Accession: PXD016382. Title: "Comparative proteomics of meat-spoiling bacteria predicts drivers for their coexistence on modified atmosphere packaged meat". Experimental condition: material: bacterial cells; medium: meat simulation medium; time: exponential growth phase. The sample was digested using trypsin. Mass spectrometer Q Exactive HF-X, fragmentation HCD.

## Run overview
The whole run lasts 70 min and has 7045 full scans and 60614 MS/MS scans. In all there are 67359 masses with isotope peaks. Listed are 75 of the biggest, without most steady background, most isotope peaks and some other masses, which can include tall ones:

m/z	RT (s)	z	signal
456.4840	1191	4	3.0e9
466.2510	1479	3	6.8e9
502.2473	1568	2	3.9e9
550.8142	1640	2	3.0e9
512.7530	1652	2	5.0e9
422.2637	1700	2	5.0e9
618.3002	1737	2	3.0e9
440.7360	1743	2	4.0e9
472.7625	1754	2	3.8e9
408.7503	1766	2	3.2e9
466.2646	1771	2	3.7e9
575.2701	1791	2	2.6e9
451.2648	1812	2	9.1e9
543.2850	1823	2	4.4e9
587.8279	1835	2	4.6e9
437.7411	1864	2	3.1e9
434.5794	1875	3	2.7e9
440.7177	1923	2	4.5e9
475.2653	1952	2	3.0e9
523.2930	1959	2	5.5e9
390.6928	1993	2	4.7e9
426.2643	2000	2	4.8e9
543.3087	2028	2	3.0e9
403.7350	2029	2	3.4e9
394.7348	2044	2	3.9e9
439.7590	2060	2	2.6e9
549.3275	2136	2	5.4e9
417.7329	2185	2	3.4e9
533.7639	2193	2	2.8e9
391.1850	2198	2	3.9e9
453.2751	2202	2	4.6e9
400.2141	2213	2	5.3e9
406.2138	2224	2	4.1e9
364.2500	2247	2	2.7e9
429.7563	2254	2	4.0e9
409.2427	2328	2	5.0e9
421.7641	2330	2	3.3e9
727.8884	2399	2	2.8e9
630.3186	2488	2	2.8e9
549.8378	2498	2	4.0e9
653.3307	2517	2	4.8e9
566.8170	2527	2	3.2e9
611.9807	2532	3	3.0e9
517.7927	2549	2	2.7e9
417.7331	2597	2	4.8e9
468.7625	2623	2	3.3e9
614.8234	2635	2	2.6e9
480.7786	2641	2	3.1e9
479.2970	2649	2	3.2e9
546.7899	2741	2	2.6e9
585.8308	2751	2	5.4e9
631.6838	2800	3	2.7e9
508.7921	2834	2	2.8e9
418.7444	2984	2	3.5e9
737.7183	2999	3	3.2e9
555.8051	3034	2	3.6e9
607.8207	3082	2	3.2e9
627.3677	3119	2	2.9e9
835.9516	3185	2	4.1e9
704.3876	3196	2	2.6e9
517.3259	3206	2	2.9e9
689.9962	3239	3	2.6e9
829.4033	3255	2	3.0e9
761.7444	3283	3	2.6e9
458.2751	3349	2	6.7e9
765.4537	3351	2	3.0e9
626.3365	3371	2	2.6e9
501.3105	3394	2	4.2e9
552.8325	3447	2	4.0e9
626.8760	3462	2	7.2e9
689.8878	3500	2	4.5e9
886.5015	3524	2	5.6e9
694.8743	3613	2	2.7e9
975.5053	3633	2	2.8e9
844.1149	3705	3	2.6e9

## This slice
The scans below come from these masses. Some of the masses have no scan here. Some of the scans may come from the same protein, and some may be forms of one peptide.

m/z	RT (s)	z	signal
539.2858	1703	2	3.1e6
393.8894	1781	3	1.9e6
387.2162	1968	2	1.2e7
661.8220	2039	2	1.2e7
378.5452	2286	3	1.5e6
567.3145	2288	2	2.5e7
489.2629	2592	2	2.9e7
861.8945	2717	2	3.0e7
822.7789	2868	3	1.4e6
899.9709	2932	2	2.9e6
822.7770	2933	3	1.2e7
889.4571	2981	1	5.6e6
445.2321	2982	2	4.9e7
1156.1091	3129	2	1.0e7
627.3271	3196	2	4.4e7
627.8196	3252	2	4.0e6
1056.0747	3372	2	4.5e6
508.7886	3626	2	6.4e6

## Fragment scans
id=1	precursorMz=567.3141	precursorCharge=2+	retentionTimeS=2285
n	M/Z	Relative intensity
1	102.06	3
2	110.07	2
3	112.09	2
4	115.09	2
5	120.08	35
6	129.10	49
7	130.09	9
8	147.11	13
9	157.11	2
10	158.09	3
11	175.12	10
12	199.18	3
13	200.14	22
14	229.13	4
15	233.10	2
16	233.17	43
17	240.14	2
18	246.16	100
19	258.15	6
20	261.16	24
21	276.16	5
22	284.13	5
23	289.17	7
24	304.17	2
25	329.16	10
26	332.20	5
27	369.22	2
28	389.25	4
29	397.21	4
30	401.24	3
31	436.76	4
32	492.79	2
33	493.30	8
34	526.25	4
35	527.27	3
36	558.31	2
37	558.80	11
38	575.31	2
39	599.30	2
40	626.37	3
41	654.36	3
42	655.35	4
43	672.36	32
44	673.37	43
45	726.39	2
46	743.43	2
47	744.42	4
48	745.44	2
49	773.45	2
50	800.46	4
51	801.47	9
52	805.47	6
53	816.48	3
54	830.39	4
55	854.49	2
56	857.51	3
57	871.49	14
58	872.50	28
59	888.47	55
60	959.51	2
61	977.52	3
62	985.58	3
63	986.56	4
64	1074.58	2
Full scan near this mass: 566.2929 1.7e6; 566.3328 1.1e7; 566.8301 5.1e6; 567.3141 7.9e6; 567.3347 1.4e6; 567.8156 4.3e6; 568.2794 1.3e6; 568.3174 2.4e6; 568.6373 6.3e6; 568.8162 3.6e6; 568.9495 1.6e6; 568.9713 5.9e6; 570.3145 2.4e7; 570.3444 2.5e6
Rank 1: RGDVVVFDAR
Confidence in the match: 0.99
Protein: Signal peptidase I (lepB, A0A9Q3XWA8)
Ions assigned:
| m/z | ion |
|---|---|
| 112.09 | Imm-R-NH3 |
| 120.08 | Imm-F |
| 157.11 | y1-H2O |
| 158.09 | y1-NH3 |
| 175.12 | y1 |
| 229.13 | y2-NH3 |
| 246.16 | y2 |
| 304.17 | y5++ |
| 329.16 | b3 |
| 558.31 | precursor-H2O++ |
| 558.80 | precursor-NH3++ |
| 626.37 | b6 |
| 773.45 | b7 |
| 805.47 | y7 |
| 888.47 | b8 |
| 959.51 | b9 |
| 977.52 | y9 |

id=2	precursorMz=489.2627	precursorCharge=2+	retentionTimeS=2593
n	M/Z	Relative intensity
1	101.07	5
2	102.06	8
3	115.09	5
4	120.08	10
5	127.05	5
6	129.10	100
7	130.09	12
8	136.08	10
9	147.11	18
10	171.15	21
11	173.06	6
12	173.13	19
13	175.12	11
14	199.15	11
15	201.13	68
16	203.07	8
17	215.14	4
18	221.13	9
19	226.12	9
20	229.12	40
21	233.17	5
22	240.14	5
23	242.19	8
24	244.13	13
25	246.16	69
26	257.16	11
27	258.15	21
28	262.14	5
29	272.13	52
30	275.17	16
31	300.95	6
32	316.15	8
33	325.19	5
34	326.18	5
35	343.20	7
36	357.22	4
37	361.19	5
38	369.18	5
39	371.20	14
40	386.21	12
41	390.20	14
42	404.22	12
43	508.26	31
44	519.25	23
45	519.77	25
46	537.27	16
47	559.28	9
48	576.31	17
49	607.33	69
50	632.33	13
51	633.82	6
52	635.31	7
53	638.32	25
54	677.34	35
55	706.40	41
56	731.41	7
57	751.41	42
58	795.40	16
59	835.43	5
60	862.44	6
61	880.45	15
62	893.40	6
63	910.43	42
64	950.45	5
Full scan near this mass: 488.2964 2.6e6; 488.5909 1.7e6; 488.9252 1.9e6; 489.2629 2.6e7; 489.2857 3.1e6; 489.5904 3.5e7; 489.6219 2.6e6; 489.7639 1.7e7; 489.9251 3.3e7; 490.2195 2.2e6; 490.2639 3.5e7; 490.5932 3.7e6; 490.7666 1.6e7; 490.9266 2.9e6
Compared with scan 1, this peptide measures about 156.10 Da lighter. Recurring here: that scan's y1 and y2. Shifted by that mass: scan 1's b3 to 173.06 (b2 here).
Rank 1: GDVVVFDAR
Confidence in the match: 0.99
Protein: Signal peptidase I (lepB, A0A9Q3XWA8)
Ions assigned:
| m/z | ion |
|---|---|
| 120.08 | Imm-F |
| 173.06 | b2 |
| 175.12 | y1 |
| 244.13 | a3 |
| 246.16 | y2 |
| 272.13 | b3 |
| 343.20 | a4 |
| 361.19 | y3 |
| 371.20 | b4 |
| 508.26 | y4 |
| 607.33 | y5 |
| 706.40 | y6 |

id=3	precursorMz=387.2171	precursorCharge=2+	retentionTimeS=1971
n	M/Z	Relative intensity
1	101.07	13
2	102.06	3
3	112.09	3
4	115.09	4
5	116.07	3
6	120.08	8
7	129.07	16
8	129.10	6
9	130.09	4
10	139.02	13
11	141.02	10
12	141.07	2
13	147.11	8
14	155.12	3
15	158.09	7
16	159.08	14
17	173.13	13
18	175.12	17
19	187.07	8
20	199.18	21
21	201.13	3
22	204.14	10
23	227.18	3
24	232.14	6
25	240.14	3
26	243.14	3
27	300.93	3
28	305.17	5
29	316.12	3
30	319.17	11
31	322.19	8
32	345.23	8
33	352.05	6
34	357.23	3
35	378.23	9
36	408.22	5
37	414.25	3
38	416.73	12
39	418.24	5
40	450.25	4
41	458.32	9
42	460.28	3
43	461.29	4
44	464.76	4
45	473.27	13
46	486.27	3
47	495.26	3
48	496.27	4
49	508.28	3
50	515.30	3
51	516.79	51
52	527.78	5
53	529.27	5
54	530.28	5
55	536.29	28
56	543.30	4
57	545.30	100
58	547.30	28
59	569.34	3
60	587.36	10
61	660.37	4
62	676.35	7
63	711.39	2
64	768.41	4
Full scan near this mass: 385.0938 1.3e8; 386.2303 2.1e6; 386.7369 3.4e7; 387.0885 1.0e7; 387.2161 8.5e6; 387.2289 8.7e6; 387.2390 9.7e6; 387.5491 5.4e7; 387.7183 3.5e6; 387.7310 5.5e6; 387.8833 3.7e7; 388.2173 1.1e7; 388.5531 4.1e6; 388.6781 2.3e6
Rank 1: DAEIIGR
Confidence in the match: 0.80
Ions assigned:
| m/z | ion |
|---|---|
| 102.06 | Imm-E |
| 112.09 | Imm-R-NH3 |
| 158.09 | y1-NH3 |
| 159.08 | a2 |
| 175.12 | y1 |
| 187.07 | b2 |
| 232.14 | y2 |
| 316.12 | b3 |
| 345.23 | y3 |
| 458.32 | y4 |
| 569.34 | y5-H2O |
| 587.36 | y5 |

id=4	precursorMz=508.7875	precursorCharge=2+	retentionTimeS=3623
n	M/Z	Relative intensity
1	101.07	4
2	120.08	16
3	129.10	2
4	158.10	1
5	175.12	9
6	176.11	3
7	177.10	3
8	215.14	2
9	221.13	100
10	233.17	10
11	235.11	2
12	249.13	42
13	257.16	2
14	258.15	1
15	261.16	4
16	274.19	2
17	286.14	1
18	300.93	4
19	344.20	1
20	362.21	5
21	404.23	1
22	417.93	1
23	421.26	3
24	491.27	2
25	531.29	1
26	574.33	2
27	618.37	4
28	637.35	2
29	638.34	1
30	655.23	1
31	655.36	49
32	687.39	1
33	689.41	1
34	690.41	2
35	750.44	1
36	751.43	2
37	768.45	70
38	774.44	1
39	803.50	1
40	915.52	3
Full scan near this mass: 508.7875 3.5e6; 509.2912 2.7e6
Rank 1: TFLFSFVR
Confidence in the match: 0.99
Protein: Signal peptidase I (lepB, A0A9Q3XWA8)
Ions assigned:
| m/z | ion |
|---|---|
| 120.08 | Imm-F |
| 158.10 | y1-NH3 |
| 175.12 | y1 |
| 221.13 | a2 |
| 233.17 | internal FL-CO |
| 235.11 | internal FS |
| 249.13 | b2 |
| 257.16 | y2-NH3 |
| 261.16 | internal FL |
| 274.19 | y2 |
| 344.20 | b3-H2O |
| 362.21 | b3 |
| 404.23 | y3-NH3 |
| 421.26 | y3 |
| 491.27 | b4-H2O |
| 637.35 | y5-H2O |
| 638.34 | y5-NH3 |
| 655.36 | y5 |
| 750.44 | y6-H2O |
| 751.43 | y6-NH3 |
| 768.45 | y6 |
| 915.52 | y7 |

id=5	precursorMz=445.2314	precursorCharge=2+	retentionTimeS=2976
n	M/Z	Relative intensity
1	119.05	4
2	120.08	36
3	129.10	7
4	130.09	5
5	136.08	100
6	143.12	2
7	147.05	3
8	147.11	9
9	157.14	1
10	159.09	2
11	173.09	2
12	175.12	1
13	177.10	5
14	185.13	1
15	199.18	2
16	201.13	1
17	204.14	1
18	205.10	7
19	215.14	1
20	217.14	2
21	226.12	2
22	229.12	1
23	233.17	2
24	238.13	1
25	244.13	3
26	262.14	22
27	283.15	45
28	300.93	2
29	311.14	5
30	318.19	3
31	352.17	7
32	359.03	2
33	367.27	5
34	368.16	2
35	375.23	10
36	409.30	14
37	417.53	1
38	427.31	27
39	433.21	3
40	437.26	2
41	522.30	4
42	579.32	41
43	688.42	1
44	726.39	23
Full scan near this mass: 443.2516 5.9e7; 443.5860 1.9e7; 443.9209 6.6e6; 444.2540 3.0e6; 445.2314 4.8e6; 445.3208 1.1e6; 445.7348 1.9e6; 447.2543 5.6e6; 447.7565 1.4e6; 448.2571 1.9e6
Rank 1: YFGFIDK
Confidence in the match: 0.99
Protein: Signal peptidase I (lepB, A0A9Q3XWA8)
Ions assigned:
| m/z | ion |
|---|---|
| 120.08 | Imm-F |
| 129.10 | y1-H2O |
| 130.09 | y1-NH3 |
| 136.08 | Imm-Y |
| 147.11 | y1 |
| 177.10 | internal FG-CO |
| 201.13 | internal ID-CO |
| 205.10 | internal FG |
| 229.12 | internal ID |
| 244.13 | y2-H2O |
| 262.14 | y2 |
| 283.15 | a2 |
| 311.14 | b2 |
| 318.19 | internal GFI |
| 352.17 | internal FGF |
| 368.16 | b3 |
| 375.23 | y3 |
| 433.21 | internal GFID |
| 522.30 | y4 |
| 579.32 | y5 |
| 726.39 | y6 |

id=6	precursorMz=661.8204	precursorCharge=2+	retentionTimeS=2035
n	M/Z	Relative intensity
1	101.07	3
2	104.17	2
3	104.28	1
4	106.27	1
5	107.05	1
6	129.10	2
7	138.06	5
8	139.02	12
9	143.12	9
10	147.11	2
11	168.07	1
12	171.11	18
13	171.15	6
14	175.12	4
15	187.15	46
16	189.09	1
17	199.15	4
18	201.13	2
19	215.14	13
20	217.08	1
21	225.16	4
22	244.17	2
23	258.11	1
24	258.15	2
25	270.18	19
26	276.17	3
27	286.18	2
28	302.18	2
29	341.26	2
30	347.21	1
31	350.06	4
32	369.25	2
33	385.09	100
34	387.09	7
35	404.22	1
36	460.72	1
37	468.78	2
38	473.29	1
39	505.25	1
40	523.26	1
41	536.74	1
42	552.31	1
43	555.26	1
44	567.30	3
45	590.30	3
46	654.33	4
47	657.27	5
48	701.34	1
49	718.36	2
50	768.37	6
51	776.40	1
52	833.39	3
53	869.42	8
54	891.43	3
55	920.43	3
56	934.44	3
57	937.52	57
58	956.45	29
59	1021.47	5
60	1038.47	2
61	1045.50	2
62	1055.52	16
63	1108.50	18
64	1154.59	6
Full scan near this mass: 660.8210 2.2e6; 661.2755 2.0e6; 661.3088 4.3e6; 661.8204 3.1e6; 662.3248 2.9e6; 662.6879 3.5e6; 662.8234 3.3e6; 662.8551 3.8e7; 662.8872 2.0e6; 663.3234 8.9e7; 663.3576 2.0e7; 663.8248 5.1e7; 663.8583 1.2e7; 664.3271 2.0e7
Rank 1: TLSSTDQWQEK
Confidence in the match: 0.90
Protein: Signal peptidase I (lepB, A0A9Q3XWA8)
Ions assigned:
| m/z | ion |
|---|---|
| 101.07 | Imm-Q |
| 129.10 | y1-H2O |
| 147.11 | y1 |
| 187.15 | a2 |
| 215.14 | b2 |
| 258.15 | y2-H2O |
| 302.18 | b3 |
| 404.22 | y3 |
| 590.30 | y4 |
| 701.34 | y5-NH3 |
| 718.36 | y5 |
| 833.39 | y6 |
| 934.44 | y7 |
| 1021.47 | y8 |
| 1108.50 | y9 |

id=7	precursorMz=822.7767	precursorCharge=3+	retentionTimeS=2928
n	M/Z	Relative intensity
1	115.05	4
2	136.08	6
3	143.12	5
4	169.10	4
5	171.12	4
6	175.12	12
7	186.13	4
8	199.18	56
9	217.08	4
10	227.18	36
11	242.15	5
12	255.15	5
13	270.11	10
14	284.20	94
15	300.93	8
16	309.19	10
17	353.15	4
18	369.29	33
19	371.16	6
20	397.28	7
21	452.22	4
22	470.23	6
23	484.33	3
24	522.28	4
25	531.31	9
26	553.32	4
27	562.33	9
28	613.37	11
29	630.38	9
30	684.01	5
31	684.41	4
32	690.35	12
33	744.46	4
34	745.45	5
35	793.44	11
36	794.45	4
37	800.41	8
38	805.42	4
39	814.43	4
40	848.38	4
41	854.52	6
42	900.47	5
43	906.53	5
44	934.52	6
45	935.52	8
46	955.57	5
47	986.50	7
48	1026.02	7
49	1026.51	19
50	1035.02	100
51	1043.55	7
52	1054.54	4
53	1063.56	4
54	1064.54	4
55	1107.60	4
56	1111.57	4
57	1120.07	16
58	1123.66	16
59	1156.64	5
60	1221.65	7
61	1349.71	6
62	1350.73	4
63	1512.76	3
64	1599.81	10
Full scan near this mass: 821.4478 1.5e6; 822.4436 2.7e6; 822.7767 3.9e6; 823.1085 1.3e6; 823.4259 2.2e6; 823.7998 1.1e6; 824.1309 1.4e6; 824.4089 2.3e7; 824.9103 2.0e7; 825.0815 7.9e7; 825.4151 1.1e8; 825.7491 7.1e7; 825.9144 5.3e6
Rank 1: IIGLPGDTVSYQNSNLYVNNKR isolated at M+1
Confidence in the match: 0.99
Protein: Signal peptidase I (lepB, A0A9Q3XWA8)
Ions assigned:
| m/z | ion |
|---|---|
| 136.08 | Imm-Y |
| 143.12 | internal IG-CO |
| 171.12 | internal IG |
| 175.12 | y1 |
| 199.18 | a2 |
| 217.08 | internal DT |
| 227.18 | b2 |
| 270.11 | internal PGD |
| 284.20 | b3 |
| 369.29 | a4 |
| 371.16 | internal PGDT |
| 397.28 | b4 |
| 470.23 | internal PGDTV |
| 531.31 | y4 |
| 630.38 | y5 |
| 793.44 | y6 |
| 800.41 | y13++ |
| 900.47 | y15++ |
| 906.53 | y7 |
| 986.50 | y17++ |
| 1026.02 | y18-H2O++ |
| 1026.51 | y18-NH3++ |
| 1035.02 | y18++ |
| 1107.60 | y9 |
| 1111.57 | y20-NH3++ |
| 1120.07 | y20++ |
| 1221.65 | y10 |
| 1349.71 | y11 |
| 1599.81 | y13 |

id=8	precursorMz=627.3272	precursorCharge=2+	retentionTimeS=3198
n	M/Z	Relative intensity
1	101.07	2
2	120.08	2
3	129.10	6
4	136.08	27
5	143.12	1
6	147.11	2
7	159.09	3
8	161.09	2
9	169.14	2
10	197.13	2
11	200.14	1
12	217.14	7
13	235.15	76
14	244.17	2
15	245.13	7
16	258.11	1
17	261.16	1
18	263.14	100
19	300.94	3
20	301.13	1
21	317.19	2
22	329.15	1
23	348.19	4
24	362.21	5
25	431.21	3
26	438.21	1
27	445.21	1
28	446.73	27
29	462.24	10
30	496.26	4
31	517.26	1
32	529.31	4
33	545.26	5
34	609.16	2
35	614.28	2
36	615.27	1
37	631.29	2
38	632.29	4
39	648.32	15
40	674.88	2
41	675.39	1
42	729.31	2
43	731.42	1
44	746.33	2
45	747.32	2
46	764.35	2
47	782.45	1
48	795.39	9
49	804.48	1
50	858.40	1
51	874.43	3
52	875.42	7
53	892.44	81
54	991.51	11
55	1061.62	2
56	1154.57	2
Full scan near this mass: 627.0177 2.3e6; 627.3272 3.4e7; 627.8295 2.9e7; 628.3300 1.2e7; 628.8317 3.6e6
Rank 1: VYVPFWNSNK
Confidence in the match: 0.99
Protein: Signal peptidase I (lepB, A0A9Q3XWA8)
Ions assigned:
| m/z | ion |
|---|---|
| 120.08 | Imm-F |
| 129.10 | y1-H2O |
| 136.08 | Imm-Y |
| 147.11 | y1 |
| 159.09 | Imm-W |
| 169.14 | internal VP-CO |
| 197.13 | internal VP |
| 235.15 | a2 |
| 245.13 | b2-H2O |
| 261.16 | y2 |
| 263.14 | b2 |
| 301.13 | internal WN |
| 348.19 | y3 |
| 362.21 | b3 |
| 431.21 | internal PFW |
| 438.21 | y7-NH3++ |
| 445.21 | y4-NH3 |
| 446.73 | y7++ |
| 462.24 | y4 |
| 496.26 | y8++ |
| 545.26 | internal PFWN |
| 631.29 | y5-NH3 |
| 632.29 | internal PFWNS |
| 648.32 | y5 |
| 746.33 | internal PFWNSN |
| 795.39 | y6 |
| 874.43 | y7-H2O |
| 875.42 | y7-NH3 |
| 892.44 | y7 |
| 991.51 | y8 |
| 1154.57 | y9 |

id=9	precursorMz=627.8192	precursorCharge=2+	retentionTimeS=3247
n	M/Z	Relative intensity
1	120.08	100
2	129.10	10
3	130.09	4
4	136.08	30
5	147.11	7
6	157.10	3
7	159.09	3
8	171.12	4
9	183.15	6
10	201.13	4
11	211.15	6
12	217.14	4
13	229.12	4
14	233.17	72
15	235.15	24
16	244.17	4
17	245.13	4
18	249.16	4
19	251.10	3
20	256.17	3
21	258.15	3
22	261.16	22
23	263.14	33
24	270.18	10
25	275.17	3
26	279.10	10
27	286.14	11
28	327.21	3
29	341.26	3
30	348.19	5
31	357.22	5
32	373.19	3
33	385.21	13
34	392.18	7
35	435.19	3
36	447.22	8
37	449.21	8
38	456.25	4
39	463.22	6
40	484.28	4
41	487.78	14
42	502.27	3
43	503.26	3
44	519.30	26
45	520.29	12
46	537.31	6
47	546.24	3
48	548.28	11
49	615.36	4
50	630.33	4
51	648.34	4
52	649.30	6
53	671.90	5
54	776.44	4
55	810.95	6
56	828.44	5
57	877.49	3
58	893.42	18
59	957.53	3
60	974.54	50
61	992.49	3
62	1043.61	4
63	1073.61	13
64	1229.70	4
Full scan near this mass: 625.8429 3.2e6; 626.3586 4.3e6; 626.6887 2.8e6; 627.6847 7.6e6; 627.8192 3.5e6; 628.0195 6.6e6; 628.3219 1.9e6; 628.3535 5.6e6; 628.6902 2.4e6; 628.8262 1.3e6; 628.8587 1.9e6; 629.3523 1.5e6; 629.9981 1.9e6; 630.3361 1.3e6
Relative to scan 8, this peptide measures about 0.98 Da heavier. The peaks in common include that scan's b2, y1 and y3. Shifted by that mass, divided by the ion's charge: scan 8's y4 to 463.22, y5 to 649.30, y7 to 893.42, y7++ to 447.22, y8 to 992.49.
Rank 1: VYVPFWN[Deamidated]SNK
Confidence in the match: 0.98
Protein: Signal peptidase I (lepB, A0A9Q3XWA8)
Ions assigned:
| m/z | ion |
|---|---|
| 120.08 | Imm-F |
| 129.10 | y1-H2O |
| 130.09 | y1-NH3 |
| 136.08 | Imm-Y |
| 147.11 | y1 |
| 159.09 | Imm-W |
| 235.15 | a2 |
| 245.13 | b2-H2O |
| 263.14 | b2 |
| 348.19 | y3 |
| 447.22 | y7++ |
| 463.22 | y4 |
| 649.30 | y5 |
| 893.42 | y7 |
| 992.49 | y8 |

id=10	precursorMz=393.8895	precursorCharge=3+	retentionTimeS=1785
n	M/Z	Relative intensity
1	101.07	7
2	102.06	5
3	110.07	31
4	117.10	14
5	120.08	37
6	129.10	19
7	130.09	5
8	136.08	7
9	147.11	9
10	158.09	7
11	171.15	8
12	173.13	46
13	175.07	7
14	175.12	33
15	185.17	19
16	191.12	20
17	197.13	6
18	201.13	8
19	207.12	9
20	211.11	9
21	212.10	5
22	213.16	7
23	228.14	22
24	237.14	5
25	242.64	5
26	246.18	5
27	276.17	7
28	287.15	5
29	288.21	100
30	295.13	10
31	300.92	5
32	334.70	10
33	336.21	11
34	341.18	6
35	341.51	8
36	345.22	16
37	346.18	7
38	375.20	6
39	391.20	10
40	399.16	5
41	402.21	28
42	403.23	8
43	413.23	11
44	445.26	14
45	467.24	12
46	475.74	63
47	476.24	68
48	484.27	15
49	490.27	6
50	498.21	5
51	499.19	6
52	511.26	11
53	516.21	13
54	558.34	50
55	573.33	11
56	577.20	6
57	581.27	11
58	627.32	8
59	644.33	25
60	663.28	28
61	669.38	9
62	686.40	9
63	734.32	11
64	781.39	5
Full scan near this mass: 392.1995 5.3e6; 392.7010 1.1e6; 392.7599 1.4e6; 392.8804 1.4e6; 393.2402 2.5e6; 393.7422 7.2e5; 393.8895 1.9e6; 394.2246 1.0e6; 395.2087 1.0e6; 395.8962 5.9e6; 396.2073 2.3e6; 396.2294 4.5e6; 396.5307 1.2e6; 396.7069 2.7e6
Rank 1: TVVVHPGDEVK
Confidence in the match: 0.99
Protein: L-ascorbate 6-phosphate lactonase (ulaG, A0A9Q3SXH8)
Ions assigned:
| m/z | ion |
|---|---|
| 102.06 | Imm-E |
| 110.07 | Imm-H |
| 129.10 | y1-H2O |
| 130.09 | y1-NH3 |
| 147.11 | y1 |
| 173.13 | a2 |
| 201.13 | b2 |
| 246.18 | y2 |
| 391.20 | y7++ |
| 490.27 | y9++ |
| 644.33 | y6 |
| 781.39 | y7 |

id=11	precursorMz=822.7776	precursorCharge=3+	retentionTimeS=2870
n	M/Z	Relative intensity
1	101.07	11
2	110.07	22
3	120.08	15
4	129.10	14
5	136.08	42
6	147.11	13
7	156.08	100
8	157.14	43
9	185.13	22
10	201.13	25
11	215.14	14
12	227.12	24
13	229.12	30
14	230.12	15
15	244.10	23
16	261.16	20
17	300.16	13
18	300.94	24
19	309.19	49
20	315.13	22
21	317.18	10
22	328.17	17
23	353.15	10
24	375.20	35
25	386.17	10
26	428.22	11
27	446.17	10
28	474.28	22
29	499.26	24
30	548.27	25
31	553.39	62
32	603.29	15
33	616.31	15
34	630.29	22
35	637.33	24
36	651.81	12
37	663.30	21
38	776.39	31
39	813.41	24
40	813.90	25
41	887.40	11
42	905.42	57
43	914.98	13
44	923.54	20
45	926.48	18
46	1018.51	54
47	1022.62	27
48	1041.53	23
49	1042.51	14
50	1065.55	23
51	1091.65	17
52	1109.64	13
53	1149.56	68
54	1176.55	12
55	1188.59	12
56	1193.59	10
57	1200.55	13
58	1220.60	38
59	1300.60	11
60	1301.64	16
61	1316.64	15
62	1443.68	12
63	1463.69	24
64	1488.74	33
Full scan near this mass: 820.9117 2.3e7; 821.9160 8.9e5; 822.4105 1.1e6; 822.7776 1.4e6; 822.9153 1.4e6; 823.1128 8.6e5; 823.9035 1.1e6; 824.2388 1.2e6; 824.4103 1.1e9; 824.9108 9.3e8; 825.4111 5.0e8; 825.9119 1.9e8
Rank 1: RIIGLPGDTVSYQNSNLYVNNK isolated at M+1
Confidence in the match: 0.99
Protein: Signal peptidase I (lepB, A0A9Q3XWA8)
Ions assigned:
| m/z | ion |
|---|---|
| 101.07 | Imm-Q |
| 129.10 | y1-H2O |
| 136.08 | Imm-Y |
| 147.11 | y1 |
| 229.12 | y4-NH3++ |
| 261.16 | y2 |
| 328.17 | internal VNN |
| 375.20 | y3 |
| 474.28 | y4 |
| 553.39 | b5 |
| 637.33 | y5 |
| 813.41 | y14-H2O++ |
| 813.90 | y14-NH3++ |
| 914.98 | b17++ |
| 923.54 | b9 |
| 1022.62 | b10 |
| 1065.55 | y9 |
| 1091.65 | b11-H2O |
| 1109.64 | b11 |
| 1176.55 | y10-NH3 |
| 1193.59 | y10 |
| 1443.68 | y12 |

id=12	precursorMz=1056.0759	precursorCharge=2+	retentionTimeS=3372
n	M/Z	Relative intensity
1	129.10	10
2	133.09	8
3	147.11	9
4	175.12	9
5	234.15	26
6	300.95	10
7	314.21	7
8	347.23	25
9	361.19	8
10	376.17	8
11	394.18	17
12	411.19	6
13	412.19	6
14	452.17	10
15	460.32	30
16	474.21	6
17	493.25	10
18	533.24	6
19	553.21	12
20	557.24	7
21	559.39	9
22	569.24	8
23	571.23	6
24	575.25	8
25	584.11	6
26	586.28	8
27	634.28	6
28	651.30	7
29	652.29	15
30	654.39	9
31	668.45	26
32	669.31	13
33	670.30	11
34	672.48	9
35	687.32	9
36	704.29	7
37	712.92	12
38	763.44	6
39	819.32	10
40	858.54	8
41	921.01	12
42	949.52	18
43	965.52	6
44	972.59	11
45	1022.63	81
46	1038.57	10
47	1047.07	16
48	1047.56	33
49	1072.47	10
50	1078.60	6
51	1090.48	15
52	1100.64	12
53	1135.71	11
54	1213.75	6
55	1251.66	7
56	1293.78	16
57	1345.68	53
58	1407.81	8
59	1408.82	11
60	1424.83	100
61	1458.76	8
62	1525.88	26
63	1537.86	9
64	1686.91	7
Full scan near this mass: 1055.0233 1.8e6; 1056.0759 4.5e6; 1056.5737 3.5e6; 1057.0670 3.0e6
Rank 1: VNGPSMTPNLQNGELVLLSK
Confidence in the match: 0.99
Protein: Signal peptidase I (lepB, A0A9Q3XWA8)
Ions assigned:
| m/z | ion |
|---|---|
| 129.10 | y1-H2O |
| 147.11 | y1 |
| 234.15 | y2 |
| 314.21 | internal LLS |
| 347.23 | y3 |
| 460.32 | y4 |
| 559.39 | y5 |
| 569.24 | b6-NH3 |
| 586.28 | b6 |
| 669.31 | b7-H2O |
| 670.30 | b7-NH3 |
| 672.48 | y6 |
| 687.32 | b7 |
| 712.92 | y13++ |
| 763.44 | y14++ |
| 858.54 | y8 |
| 921.01 | y17++ |
| 949.52 | y18++ |
| 972.59 | y9 |
| 1047.07 | precursor-H2O++ |
| 1047.56 | precursor-NH3++ |
| 1100.64 | y10 |
| 1213.75 | y11 |
| 1407.81 | y13-NH3 |
| 1408.82 | y13-NH3 13C |
| 1424.83 | y13 |
| 1525.88 | y14 |
Probable second peptide in the scan: LLQGELLPTEGTITIGDGER/2 at m/z 1056.58, with y1 175.12, y3 361.19, y5 533.24, b6 654.39, y13 1345.68, y14 1458.76

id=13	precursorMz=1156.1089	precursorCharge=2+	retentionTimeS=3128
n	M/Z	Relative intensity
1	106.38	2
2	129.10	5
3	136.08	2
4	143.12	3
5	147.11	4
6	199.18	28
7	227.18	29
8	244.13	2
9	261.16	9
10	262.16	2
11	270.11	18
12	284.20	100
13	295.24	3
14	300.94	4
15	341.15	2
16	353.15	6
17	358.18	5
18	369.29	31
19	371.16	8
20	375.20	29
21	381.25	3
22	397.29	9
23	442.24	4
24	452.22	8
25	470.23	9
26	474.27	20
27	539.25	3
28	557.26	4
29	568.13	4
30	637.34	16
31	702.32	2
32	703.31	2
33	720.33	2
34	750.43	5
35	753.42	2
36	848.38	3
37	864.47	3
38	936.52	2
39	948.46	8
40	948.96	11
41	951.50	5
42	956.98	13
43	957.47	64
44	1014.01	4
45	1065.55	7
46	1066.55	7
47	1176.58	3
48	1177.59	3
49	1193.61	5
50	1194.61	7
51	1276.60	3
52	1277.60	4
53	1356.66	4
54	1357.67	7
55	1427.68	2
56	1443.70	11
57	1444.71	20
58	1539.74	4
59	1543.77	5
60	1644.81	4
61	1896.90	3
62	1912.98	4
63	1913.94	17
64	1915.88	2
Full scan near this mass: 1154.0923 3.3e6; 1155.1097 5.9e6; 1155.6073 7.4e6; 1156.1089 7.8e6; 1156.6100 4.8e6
Rank 1: IIGLPGDTVSYQ[Deamidated]NSNLYVNNK isolated at M+1
Confidence in the match: 0.55
Alternatives: IIGLPGDTVSYQN[Deamidated]SNLYVNNK isolated at M+1 [0.30]
Protein: Signal peptidase I (lepB, A0A9Q3XWA8)
Ions assigned (top candidate):
| m/z | ion |
|---|---|
| 129.10 | y1-H2O |
| 136.08 | Imm-Y |
| 147.11 | y1 |
| 199.18 | a2 |
| 227.18 | b2 |
| 244.13 | y2-NH3 |
| 261.16 | y2 |
| 270.11 | internal PGD |
| 284.20 | b3 |
| 358.18 | y3-NH3 |
| 369.29 | a4 |
| 371.16 | internal PGDT |
| 375.20 | y3 |
| 381.25 | internal IGLP |
| 397.29 | b4 |
| 470.23 | internal PGDTV |
| 474.27 | y4 |
| 557.26 | internal PGDTVS |
| 637.34 | y5 |
| 750.43 | y6 |
| 864.47 | y7 |
| 948.46 | y17-H2O++ |
| 948.96 | y17-H2O++ 13C |
| 951.50 | y8 |
| 1065.55 | y9 |
| 1066.55 | y9 13C |
| 1176.58 | y10-H2O |
| 1177.59 | y10-H2O 13C |
| 1543.77 | y13 |
| 1644.81 | y14 |

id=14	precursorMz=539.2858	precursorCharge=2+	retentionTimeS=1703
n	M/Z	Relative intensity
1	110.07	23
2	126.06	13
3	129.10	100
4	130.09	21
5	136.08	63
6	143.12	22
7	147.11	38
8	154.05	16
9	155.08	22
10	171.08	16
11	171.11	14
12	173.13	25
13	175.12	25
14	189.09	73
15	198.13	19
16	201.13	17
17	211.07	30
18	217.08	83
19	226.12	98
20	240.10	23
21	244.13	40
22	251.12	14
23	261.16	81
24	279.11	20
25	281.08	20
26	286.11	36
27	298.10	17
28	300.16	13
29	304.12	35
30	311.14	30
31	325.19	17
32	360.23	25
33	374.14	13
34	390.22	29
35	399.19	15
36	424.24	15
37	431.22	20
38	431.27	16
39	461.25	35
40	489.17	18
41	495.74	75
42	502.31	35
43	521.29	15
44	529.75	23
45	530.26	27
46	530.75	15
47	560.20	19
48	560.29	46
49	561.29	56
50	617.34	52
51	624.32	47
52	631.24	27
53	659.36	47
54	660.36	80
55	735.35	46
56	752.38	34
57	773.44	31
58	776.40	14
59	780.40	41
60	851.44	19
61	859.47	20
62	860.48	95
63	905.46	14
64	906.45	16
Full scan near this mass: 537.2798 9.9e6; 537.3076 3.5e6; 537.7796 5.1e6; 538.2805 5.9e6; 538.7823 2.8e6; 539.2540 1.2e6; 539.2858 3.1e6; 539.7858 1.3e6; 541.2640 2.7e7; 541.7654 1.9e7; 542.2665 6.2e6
Rank 1: no reliable match

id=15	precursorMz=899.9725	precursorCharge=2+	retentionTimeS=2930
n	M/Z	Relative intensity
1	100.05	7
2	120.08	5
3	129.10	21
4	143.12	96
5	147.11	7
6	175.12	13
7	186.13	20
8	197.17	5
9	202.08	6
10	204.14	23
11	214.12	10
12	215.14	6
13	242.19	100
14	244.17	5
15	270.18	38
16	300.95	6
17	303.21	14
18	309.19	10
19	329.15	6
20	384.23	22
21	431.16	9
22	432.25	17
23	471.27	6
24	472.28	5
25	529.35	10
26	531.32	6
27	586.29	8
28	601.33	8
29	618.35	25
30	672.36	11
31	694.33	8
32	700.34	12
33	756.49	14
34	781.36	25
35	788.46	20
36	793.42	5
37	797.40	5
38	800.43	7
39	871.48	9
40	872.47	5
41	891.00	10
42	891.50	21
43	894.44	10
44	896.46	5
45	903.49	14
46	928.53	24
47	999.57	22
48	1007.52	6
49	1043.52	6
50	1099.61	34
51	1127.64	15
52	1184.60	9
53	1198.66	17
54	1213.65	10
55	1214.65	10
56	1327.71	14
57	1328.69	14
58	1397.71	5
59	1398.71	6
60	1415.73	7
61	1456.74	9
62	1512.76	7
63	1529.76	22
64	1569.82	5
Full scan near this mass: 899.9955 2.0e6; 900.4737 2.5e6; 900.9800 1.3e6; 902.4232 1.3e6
Rank 1: unassigned

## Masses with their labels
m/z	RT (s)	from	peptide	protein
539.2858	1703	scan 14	unlabelled	-
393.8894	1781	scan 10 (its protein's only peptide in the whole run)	TVVVHPGDEVK	ulaG (rests on one peptide)
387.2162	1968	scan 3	DAEIIGR (uncertain)	-
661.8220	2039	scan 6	TLSSTDQWQEK	lepB
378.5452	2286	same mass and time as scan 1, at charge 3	RGDVVVFDAR	lepB
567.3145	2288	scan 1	RGDVVVFDAR	lepB
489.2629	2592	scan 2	GDVVVFDAR	lepB
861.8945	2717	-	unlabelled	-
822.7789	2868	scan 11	RIIGLPGDTVSYQNSNLYVNNK isolated at M+1	lepB
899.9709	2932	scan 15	unlabelled	-
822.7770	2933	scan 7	IIGLPGDTVSYQNSNLYVNNKR isolated at M+1	lepB
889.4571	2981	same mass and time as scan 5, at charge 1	YFGFIDK	lepB
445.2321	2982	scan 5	YFGFIDK	lepB
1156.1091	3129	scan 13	IIGLPGDTVSYQ[Deamidated]NSNLYVNNK isolated at M+1 (uncertain)	lepB
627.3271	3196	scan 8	VYVPFWNSNK	lepB
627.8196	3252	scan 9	VYVPFWN[Deamidated]SNK	lepB
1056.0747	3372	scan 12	VNGPSMTPNLQNGELVLLSK	lepB
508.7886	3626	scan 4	TFLFSFVR	lepB

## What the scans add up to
- Scans 1, 2, 4, 5, 6, 7, 8, 9, 11, 12 and 13: 10 peptides of Signal peptidase I (lepB, A0A9Q3XWA8). These scans cover residues 28-55, 61-70, 86-108, 135-145, 172-178 and 185-194 of its 210 residues.